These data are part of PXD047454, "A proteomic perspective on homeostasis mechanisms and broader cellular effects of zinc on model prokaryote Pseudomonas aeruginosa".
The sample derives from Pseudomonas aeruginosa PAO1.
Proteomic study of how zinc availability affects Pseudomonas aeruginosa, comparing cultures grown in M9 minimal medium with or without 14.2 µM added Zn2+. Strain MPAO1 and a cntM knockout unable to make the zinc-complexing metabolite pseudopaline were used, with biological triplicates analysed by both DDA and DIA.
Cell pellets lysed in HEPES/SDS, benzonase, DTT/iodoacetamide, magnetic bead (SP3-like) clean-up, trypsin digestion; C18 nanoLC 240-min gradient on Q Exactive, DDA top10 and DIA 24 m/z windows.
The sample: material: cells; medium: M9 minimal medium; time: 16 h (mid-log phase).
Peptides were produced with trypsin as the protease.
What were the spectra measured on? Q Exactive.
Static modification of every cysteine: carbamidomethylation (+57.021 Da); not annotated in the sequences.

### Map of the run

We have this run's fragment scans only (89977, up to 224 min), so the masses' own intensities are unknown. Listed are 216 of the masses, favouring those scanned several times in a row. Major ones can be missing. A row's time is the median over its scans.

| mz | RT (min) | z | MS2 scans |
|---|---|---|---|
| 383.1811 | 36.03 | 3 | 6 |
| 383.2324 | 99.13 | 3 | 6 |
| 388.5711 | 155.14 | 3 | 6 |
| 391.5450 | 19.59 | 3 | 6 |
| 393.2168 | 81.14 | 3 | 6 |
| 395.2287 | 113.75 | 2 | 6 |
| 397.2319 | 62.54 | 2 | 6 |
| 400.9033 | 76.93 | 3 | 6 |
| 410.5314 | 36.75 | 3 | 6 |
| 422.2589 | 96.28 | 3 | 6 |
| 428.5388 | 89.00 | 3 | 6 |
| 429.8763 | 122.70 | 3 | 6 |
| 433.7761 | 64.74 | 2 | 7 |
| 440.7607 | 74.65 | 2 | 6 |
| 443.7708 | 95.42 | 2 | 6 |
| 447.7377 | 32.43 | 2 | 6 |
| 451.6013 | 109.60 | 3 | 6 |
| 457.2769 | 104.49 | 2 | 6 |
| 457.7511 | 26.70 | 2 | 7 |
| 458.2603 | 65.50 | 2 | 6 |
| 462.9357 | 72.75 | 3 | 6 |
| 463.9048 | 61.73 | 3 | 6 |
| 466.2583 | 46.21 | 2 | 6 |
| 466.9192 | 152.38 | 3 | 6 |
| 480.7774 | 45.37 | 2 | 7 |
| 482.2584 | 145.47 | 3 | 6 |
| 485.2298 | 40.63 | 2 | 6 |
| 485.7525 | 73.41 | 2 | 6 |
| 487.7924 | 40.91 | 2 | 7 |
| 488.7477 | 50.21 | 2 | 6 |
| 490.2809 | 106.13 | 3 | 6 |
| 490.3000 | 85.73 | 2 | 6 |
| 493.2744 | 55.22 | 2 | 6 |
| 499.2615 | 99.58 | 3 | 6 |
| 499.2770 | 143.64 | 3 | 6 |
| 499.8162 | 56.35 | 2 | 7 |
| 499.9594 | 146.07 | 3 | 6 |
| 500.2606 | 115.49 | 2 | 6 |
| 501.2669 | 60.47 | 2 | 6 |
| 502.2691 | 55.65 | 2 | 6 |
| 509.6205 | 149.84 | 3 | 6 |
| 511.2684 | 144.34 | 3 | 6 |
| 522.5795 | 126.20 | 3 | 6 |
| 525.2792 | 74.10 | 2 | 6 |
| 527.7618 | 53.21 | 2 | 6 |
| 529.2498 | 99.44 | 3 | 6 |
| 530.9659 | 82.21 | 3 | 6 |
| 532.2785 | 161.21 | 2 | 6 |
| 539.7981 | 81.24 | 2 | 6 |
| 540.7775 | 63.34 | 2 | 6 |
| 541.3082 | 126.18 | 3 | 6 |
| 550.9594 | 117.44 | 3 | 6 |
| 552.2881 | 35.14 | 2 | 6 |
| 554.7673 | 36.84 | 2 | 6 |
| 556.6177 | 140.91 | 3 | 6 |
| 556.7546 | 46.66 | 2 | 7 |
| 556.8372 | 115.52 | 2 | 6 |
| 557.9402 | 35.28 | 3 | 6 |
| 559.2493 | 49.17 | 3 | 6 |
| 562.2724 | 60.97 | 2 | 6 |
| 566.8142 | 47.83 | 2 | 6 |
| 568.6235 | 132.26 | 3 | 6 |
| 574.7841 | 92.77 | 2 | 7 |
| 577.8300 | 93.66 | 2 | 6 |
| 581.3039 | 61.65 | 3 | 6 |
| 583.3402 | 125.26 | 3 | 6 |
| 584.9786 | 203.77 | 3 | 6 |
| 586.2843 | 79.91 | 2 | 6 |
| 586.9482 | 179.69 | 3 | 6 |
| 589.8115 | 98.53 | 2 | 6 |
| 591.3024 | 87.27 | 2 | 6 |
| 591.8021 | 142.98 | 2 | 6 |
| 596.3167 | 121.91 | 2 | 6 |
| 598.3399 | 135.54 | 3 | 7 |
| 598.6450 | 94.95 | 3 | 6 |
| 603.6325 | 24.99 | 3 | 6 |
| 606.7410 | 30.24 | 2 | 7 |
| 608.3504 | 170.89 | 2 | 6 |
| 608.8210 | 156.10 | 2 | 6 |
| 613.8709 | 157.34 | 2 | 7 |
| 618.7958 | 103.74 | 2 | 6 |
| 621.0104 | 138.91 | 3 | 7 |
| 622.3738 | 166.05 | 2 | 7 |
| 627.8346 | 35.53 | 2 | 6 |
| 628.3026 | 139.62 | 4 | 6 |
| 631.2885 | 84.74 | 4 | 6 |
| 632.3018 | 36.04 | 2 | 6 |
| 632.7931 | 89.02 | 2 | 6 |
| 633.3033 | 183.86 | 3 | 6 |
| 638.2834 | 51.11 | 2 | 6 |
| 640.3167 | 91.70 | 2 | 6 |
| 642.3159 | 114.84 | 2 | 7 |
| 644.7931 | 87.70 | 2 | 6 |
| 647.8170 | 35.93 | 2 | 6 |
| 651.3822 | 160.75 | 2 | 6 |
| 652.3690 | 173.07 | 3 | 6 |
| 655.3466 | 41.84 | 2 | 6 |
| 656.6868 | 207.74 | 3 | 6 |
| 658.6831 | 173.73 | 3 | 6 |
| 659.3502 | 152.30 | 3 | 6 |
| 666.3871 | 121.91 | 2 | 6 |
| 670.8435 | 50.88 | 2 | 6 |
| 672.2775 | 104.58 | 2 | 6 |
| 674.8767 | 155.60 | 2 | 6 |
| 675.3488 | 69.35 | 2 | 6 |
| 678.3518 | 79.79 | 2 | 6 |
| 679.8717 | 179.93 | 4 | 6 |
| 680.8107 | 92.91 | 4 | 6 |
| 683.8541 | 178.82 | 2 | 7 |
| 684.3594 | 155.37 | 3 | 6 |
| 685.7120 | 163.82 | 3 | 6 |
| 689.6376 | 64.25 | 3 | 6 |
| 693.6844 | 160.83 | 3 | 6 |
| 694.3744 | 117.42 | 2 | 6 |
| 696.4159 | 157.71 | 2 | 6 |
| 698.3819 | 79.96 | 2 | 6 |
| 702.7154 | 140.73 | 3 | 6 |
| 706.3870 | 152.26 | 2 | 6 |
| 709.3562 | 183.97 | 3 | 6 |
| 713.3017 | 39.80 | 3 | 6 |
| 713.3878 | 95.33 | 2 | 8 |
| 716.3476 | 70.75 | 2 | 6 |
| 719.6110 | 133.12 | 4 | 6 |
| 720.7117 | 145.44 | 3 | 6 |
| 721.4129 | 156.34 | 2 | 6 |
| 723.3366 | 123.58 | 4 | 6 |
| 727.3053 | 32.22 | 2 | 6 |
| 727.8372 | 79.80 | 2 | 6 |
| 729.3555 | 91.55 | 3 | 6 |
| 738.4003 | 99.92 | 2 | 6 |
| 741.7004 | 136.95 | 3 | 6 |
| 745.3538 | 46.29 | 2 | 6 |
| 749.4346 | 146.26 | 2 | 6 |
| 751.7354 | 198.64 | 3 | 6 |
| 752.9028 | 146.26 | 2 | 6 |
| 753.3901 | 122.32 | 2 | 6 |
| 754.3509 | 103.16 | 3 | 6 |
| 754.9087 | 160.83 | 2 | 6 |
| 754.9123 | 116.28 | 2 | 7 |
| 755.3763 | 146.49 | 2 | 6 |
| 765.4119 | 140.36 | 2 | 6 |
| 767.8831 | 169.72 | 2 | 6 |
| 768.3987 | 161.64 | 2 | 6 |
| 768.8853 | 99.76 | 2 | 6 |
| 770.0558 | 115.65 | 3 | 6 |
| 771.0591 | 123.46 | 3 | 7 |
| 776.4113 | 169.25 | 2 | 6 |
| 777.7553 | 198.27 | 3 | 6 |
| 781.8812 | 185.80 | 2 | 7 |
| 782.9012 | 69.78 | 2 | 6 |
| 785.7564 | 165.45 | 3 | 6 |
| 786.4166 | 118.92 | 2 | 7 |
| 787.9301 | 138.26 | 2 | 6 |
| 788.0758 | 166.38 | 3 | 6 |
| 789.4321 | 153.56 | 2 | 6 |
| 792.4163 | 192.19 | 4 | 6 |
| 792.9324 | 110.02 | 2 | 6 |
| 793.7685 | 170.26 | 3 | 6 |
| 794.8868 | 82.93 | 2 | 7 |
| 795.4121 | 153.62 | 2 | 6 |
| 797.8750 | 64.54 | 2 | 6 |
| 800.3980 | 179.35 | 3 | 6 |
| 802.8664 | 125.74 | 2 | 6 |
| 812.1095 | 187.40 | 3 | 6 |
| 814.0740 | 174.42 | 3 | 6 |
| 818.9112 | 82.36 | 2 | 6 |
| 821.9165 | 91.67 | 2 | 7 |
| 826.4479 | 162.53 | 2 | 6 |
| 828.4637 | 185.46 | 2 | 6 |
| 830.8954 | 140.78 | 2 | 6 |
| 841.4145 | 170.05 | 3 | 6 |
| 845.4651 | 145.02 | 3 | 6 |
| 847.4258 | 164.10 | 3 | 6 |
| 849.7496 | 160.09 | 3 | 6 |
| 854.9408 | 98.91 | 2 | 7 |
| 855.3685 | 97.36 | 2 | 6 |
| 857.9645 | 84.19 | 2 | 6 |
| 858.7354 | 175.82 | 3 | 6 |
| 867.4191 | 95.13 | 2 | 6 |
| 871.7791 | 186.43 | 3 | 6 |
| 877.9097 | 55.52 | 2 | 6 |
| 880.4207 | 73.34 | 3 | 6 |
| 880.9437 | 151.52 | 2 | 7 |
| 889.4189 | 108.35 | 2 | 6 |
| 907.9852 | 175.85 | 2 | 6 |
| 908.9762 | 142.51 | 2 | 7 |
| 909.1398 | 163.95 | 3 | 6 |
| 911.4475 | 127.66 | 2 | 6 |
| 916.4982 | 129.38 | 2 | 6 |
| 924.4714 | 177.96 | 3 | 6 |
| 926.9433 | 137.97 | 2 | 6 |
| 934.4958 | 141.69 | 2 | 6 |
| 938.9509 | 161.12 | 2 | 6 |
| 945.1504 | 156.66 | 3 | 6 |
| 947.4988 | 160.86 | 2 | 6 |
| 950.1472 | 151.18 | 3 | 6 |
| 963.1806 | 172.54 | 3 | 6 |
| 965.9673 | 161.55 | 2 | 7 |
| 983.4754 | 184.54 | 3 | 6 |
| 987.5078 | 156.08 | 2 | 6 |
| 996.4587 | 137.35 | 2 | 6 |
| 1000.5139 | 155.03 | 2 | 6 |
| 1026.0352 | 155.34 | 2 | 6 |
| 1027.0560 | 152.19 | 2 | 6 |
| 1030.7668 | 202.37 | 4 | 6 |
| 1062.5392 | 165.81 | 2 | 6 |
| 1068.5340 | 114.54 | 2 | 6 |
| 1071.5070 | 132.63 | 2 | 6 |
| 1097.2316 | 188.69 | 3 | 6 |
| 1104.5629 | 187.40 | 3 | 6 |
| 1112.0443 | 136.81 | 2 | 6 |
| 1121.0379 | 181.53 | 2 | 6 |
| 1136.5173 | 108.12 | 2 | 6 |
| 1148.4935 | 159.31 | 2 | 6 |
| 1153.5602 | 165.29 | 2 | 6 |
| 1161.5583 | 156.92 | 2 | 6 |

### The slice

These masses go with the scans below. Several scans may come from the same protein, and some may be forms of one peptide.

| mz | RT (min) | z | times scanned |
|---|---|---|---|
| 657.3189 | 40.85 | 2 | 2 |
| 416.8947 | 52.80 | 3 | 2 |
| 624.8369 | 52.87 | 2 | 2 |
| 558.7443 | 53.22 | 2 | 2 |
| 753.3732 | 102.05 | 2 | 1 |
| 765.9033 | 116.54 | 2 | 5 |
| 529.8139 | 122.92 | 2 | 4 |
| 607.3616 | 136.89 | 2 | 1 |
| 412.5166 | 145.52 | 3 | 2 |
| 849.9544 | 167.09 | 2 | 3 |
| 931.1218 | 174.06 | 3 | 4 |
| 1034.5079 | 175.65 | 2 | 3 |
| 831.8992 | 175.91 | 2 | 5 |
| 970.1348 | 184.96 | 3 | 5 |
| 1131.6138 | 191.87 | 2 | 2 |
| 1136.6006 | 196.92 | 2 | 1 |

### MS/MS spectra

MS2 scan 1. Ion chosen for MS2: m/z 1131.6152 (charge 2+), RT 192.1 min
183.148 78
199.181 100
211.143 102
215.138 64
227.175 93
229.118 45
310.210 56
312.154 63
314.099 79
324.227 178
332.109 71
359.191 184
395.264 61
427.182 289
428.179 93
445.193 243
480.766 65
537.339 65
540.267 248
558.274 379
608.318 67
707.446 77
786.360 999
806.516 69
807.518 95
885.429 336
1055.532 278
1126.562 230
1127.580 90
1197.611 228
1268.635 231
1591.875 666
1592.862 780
Annotated peaks:
359.191 → y3 +PDK
786.360 → y7
885.429 → y8 +V
1055.532 → y10 +GI
1126.562 → y11 +A
1197.611 → y12 +A
1268.635 → y13 +A
1591.875 → y16 +PLL
227.175 → b2 +IL
558.274 → b5 +DDT
540.267 → b5-H2O
199.181 → a2
183.148 → LP-CO internal
211.143 → LP internal
215.138 → TL internal
229.118 → LD internal
310.210 → IVP internal
314.099 → DDT-H2O internal
324.227 → LPL internal
332.109 → DDT internal
395.264 → PLLA internal
428.179 → PSEN internal
445.193 → LDDT internal
537.339 → PLLAAA internal
Assignment: ILDDTLPLLAAAGIVPSENPDK
Confidence: probable
From: ATP phosphoribosyltransferase (hisG, Q9HVW8)

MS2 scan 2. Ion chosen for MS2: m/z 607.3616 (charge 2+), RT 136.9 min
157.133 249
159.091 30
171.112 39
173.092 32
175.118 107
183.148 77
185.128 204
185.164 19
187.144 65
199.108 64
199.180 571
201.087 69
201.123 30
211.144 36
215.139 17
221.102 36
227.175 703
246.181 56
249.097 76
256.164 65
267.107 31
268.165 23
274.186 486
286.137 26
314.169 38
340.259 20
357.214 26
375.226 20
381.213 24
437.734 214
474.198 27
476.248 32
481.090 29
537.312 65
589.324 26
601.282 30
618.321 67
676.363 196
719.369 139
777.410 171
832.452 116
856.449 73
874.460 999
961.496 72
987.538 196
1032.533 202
Annotated peaks:
175.118 → y1 +R
274.186 → y2 +V
476.248 → y4 +SD
589.324 → y5 +L
676.363 → y6 +S
777.410 → y7 +T
874.460 → y8 +P
437.734 → y8^2
987.538 → y9 +I
227.175 → b2 +LI
340.259 → b3 +I
856.449 → y8-H2O
199.180 → a2
171.112 → PT-CO internal
183.148 → IP-CO internal
199.108 → PT internal
201.123 → SL internal
211.144 → IP internal
286.137 → PTS internal
601.282 → PTSLSD internal
Assignment: LIIPTSLSDVR
Confidence: confident
From: ATP phosphoribosyltransferase (hisG, Q9HVW8)

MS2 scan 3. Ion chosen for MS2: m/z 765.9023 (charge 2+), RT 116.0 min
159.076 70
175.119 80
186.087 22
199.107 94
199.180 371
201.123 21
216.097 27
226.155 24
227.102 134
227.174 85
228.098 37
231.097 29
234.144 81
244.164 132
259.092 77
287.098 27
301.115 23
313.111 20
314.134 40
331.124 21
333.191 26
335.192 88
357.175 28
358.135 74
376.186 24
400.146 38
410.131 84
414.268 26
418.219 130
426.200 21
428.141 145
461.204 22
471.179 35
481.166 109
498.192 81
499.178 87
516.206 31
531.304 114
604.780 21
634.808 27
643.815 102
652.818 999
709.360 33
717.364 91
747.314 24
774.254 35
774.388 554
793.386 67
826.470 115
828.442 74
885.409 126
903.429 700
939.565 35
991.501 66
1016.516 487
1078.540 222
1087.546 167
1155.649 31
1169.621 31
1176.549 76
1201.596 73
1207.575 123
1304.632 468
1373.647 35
Annotated peaks:
244.164 → y2 +PK
414.268 → y4 +GL
826.470 → y8
939.565 → y9 +I
159.076 → b2 +GT
226.155 → y2-H2O
228.098 → b3-H2O
Assignment: GTSMNTIAQNVGLPK
Confidence: unlikely
From: Probable transcriptional regulator (PA0167, Q9I6W5), if the peptide is right
Likely also present: SAGDNALEGGEIGWR (2+), giving y1 175.119, b3 216.097, b4 331.124, y3 418.219, b6 516.206, y4 531.304, y6 717.364, y7 774.388, y8 903.429, y9 1016.516, y10 1087.546, y11 1201.596

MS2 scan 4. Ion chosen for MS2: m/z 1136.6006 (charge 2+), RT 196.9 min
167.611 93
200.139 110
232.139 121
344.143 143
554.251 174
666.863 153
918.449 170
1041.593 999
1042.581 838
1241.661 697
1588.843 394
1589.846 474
Annotated peaks:
232.139 → y2 +GR
1241.661 → y12
1588.843 → y15 +SFI
918.449 → b8
200.139 → a2
344.143 → LDD internal
1589.846 → y15 iso1
Assignment: QVLDDISFIAEPGQMIALVGR
Confidence: probable
From: ATP-dependent lipid A-core flippase (msbA, Q9HUG8)

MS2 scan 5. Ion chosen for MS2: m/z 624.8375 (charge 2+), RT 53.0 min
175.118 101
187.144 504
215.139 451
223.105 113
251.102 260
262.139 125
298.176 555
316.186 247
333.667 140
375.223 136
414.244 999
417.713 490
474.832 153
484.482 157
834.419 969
Annotated peaks:
175.118 → y1 +R
414.244 → y4 +PAA
333.667 → y6^2 +HD
834.419 → y8 +PA
417.713 → y8^2
215.139 → b2 +TL
316.186 → b3 +T
298.176 → b3-H2O
187.144 → a2
Assignment: TLTVPAHDPAAR
Confidence: confident
From: Probable transcriptional regulator (PA0167, Q9I6W5)

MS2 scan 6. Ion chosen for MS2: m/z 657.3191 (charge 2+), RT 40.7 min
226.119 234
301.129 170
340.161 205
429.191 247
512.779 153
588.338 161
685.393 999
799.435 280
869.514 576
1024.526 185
Annotated peaks:
588.338 → y6
685.393 → y7 +P
799.435 → y8 +N
512.779 → y10^2 +PQ
226.119 → PQ internal
340.161 → PQN internal
Assignment: SDSPQNPGPSSLK
Confidence: probable
From: ATP-dependent lipid A-core flippase (msbA, Q9HUG8)

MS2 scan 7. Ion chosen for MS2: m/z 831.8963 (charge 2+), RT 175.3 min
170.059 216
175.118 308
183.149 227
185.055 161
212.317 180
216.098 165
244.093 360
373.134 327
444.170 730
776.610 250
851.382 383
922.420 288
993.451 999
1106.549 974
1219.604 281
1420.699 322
Annotated peaks:
175.118 → y1 +R
851.382 → y7
922.420 → y8 +A
993.451 → y9 +A
1106.549 → y10 +L
244.093 → b2 +NE
373.134 → b3 +E
444.170 → b4 +A
216.098 → a2
Assignment: NEEAILAAAEEEFAR
Confidence: probable
From: Probable transcriptional regulator (PA0167, Q9I6W5)

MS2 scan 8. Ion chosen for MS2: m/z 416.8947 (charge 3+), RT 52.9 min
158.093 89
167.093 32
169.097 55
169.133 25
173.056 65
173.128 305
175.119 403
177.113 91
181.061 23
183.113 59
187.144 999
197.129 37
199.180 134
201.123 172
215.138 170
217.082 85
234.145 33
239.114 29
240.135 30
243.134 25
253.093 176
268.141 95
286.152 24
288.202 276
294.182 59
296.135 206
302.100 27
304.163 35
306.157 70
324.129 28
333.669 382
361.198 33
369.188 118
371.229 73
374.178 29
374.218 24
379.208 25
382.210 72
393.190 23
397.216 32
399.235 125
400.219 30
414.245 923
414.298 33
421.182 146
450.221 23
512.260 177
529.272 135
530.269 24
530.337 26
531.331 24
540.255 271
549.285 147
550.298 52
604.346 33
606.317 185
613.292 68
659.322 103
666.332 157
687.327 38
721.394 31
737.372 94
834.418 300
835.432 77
Same neutral mass as scan 5, at another charge and at about the same time. Recurring here: scan 5's b2, y1, y4, y6^2 and y8.
Annotated peaks:
175.119 → y1 +R
414.245 → y4 +PAA
529.272 → y5 +D
666.332 → y6 +H
333.669 → y6^2
737.372 → y7 +A
369.188 → y7^2
834.418 → y8 +P
215.138 → b2 +TL
835.432 → b8
158.093 → y1-NH3
397.216 → y4-NH3
197.129 → b2-H2O
187.144 → a2
169.097 → PA internal
173.128 → TV-CO internal
183.113 → TV-H2O internal
201.123 → TV internal
240.135 → PAA internal
253.093 → HD internal
306.157 → PAH internal
324.129 → AHD internal
421.182 → PAHD internal
Assignment: TLTVPAHDPAAR
Confidence: confident
From: Probable transcriptional regulator (PA0167, Q9I6W5)

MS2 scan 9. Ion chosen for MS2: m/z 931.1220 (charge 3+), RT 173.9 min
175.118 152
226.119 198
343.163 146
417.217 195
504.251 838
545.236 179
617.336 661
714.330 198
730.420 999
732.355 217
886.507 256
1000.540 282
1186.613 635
Annotated peaks:
175.118 → y1 +R
417.217 → y4 +GGQ
504.251 → y5 +S
617.336 → y6 +L
730.420 → y7 +L
886.507 → y9 +GV
1000.540 → y10 +N
1186.613 → y12 +GE
732.355 → b6
226.119 → PQ internal
343.163 → IDN internal
545.236 → PQGFD internal
Assignment: EFIDNLPQGFDTEVGENGVLLSGGQR
Confidence: probable
From: ATP-dependent lipid A-core flippase (msbA, Q9HUG8)

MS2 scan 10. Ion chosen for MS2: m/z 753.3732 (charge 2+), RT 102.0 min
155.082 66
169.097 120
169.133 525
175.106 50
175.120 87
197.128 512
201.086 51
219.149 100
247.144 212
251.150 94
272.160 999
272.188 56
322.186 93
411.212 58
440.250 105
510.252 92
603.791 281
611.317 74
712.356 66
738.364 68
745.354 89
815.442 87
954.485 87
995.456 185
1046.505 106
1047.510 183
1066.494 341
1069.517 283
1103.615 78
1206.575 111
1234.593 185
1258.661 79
Annotated peaks:
175.106 → y2 +VG
272.160 → y3 +P
440.250 → y5 +PA
251.150 → b2 +LH
322.186 → b3 +A
510.252 → b5 +MG
738.364 → b7 +LD
995.456 → b9 +EQ
1066.494 → b10 +A
1234.593 → b12 +PA
169.097 → AP internal
169.133 → PV-CO internal
197.128 → PV internal
Assignment: LHAMGLDEQAPAPVG
Confidence: confident
From: ATP-dependent lipid A-core flippase (msbA, Q9HUG8)

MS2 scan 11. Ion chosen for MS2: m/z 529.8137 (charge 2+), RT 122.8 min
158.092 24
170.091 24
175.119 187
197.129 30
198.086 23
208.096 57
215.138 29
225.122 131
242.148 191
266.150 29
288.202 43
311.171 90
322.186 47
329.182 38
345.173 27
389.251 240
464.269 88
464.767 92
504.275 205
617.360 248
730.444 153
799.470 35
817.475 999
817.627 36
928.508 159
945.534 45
Annotated peaks:
175.119 → y1 +R
288.202 → y2 +L
389.251 → y3 +T
504.275 → y4 +D
617.360 → y5 +I
730.444 → y6 +L
817.475 → y7 +S
945.534 → y8 +Q
242.148 → b2 +IQ
329.182 → b3 +S
158.092 → y1-NH3
799.470 → y7-H2O
928.508 → y8-NH3
464.269 → y8-H2O^2
225.122 → b2-NH3
311.171 → b3-H2O
197.129 → TL-H2O internal
215.138 → TL internal
464.767 → y8-H2O^2 iso1
Assignment: IQSLIDTLR
Confidence: confident
From: ATP phosphoribosyltransferase (hisG, Q9HVW8)

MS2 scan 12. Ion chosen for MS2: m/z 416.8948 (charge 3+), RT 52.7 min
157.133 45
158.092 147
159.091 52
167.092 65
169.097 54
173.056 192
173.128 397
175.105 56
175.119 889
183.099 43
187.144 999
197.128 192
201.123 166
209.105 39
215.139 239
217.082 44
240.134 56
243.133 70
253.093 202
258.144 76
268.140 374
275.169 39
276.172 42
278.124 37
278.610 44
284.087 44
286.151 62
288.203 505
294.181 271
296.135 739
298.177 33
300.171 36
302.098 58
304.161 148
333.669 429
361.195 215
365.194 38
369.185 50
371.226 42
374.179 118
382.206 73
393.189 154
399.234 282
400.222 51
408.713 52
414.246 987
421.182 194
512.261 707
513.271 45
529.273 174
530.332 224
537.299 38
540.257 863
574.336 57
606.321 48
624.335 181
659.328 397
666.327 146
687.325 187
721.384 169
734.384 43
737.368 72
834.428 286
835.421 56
The same precursor as scan 8 and at about the same time. Recurring here: that scan's y1, y4, y5, y6, y6^2, y7, y7^2 and y8.
Annotated peaks:
175.119 → y1 +R
414.246 → y4 +PAA
529.273 → y5 +D
666.327 → y6 +H
333.669 → y6^2
737.368 → y7 +A
369.185 → y7^2
834.428 → y8 +P
215.139 → b2 +TL
158.092 → y1-NH3
408.713 → y8-H2O^2
197.128 → b2-H2O
298.177 → b3-H2O
187.144 → a2
240.134 → PAA internal
421.182 → PAHD internal
Assignment: TLTVPAHDPAAR
Confidence: confident
From: Probable transcriptional regulator (PA0167, Q9I6W5)

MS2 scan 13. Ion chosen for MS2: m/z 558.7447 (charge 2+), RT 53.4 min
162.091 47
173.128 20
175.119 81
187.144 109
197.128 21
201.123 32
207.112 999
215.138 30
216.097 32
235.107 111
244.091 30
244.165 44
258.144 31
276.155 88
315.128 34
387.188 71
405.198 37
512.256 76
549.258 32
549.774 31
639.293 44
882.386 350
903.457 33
Annotated peaks:
276.155 → y2 +EK
405.198 → y3 +E
639.293 → y5 +AY
882.386 → y8 +GGE
235.107 → b2 +SF
258.144 → y2-H2O
387.188 → y3-H2O
207.112 → a2
244.091 → GGE internal
315.128 → GGEA internal
Assignment: SFGGEAYEEK
Confidence: probable
From: ATP-dependent lipid A-core flippase (msbA, Q9HUG8)

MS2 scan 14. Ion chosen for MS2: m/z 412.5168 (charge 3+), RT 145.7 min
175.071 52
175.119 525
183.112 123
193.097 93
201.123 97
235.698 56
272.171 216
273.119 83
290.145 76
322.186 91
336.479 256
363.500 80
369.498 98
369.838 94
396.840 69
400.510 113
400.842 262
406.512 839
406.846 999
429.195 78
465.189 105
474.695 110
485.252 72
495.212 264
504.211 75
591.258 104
Annotated peaks: -
Assignment: unidentified

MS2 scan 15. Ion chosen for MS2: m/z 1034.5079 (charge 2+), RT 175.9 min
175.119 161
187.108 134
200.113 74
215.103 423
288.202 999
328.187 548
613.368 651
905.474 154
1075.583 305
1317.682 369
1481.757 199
Annotated peaks:
175.119 → y1 +R
288.202 → y2 +L
613.368 → y5 +PLD
905.474 → y7 +YE
1075.583 → y9 +GL
1317.682 → y12 +GGQ
215.103 → b2 +DV
328.187 → b3 +L
187.108 → a2
Assignment: DVLMEYGGQGLYEPLDLR
Confidence: probable
From: ATP phosphoribosyltransferase (hisG, Q9HVW8)

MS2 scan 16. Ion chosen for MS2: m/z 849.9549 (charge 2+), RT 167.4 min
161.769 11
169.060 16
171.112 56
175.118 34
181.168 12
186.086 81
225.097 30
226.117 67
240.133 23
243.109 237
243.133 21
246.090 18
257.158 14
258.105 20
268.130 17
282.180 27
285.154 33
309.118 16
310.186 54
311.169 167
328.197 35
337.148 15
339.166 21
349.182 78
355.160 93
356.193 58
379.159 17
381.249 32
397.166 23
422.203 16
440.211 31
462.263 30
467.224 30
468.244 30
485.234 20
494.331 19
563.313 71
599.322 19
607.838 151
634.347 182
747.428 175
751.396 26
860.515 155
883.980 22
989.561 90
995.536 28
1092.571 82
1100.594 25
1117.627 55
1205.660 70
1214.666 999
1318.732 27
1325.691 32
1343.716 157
Annotated peaks:
175.118 → y1 +R
349.182 → y3 +SS
462.263 → y4 +I
563.313 → y5 +T
634.347 → y6 +A
747.428 → y7 +I
860.515 → y8 +L
989.561 → y9 +E
1117.627 → y10 +Q
1214.666 → y11 +P
607.838 → y11^2
1343.716 → y12 +E
186.086 → b2 +AN
243.109 → b3 +G
356.193 → b4 +L
485.234 → b5 +E
1100.594 → y10-NH3
599.322 → y11-NH3^2
1325.691 → y12-H2O
169.060 → b2-NH3
225.097 → b3-H2O
339.166 → b4-NH3
467.224 → b5-H2O
328.197 → a4
171.112 → GL internal
226.117 → PQ internal
243.133 → LE internal
258.105 → QE internal
285.154 → NGL internal
337.148 → EPQ-H2O internal
355.160 → EPQ internal
468.244 → LEPQ internal
Assignment: ANGLEPQELIATISSR
Confidence: confident
From: ATP phosphoribosyltransferase (hisG, Q9HVW8)

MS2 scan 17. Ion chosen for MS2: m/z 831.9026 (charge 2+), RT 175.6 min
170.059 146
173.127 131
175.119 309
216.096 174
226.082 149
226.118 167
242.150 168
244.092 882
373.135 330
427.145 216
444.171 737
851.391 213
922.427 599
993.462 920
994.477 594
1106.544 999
Same precursor as scan 7 and at about the same time. The peaks in common include scan 7's b2, b3, b4, y1, y7, y8, y9 and y10.
Annotated peaks:
175.119 → y1 +R
851.391 → y7
922.427 → y8 +A
993.462 → y9 +A
1106.544 → y10 +L
244.092 → b2 +NE
373.135 → b3 +E
444.171 → b4 +A
226.082 → b2-H2O
427.145 → b4-NH3
994.477 → b10-H2O
216.096 → a2
Assignment: NEEAILAAAEEEFAR
Confidence: confident
From: Probable transcriptional regulator (PA0167, Q9I6W5)

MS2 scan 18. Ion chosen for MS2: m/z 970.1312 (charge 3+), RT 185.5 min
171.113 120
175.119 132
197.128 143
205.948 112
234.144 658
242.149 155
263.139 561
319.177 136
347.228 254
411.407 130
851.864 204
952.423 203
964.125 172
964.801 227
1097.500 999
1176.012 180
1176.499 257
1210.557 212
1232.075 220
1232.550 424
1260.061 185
Annotated peaks: -
Assignment: no confident match

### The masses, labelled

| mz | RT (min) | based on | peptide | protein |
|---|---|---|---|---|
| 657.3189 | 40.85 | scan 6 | SDSPQNPGPSSLK | msbA |
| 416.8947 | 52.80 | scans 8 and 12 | TLTVPAHDPAAR | Probable transcriptional regulator (Q9I6W5) |
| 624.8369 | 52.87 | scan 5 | TLTVPAHDPAAR | Probable transcriptional regulator (Q9I6W5) |
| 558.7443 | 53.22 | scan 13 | SFGGEAYEEK | msbA |
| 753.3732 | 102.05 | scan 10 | LHAMGLDEQAPAPVG | msbA |
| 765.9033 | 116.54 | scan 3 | GTSMNTIAQNVGLPK (only a guess) | Probable transcriptional regulator (Q9I6W5), if the peptide is right |
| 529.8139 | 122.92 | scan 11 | IQSLIDTLR | hisG |
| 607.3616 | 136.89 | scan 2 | LIIPTSLSDVR | hisG |
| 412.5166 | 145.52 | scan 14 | unassigned | - |
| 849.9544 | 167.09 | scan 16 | ANGLEPQELIATISSR | hisG |
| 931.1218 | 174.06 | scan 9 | EFIDNLPQGFDTEVGENGVLLSGGQR | msbA |
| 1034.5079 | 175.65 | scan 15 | DVLMEYGGQGLYEPLDLR | hisG |
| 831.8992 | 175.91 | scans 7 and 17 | NEEAILAAAEEEFAR | Probable transcriptional regulator (Q9I6W5) |
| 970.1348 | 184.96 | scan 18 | unassigned | - |
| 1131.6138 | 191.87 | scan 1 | ILDDTLPLLAAAGIVPSENPDK | hisG |
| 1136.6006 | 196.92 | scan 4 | QVLDDISFIAEPGQMIALVGR | msbA |

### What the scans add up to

- Scans 1, 2, 11, 15 and 16: 5 peptides of ATP phosphoribosyltransferase (hisG, Q9HVW8). These scans cover residues 11-32, 36-46, 72-89, 164-179 and 194-202 of its 211 residues.
- Scans 4, 6, 9, 10 and 13: 5 peptides of ATP-dependent lipid A-core flippase (msbA, Q9HUG8). These scans cover residues 2-14, 235-244, 371-391, 475-500 and 589-603 of its 603 residues.
- Scans 5, 7, 8, 12 and 17: 2 peptides of Probable transcriptional regulator (PA0167, Q9I6W5). These scans cover residues 2-13 and 24-38 of its 221 residues. Scan 3 may belong here too.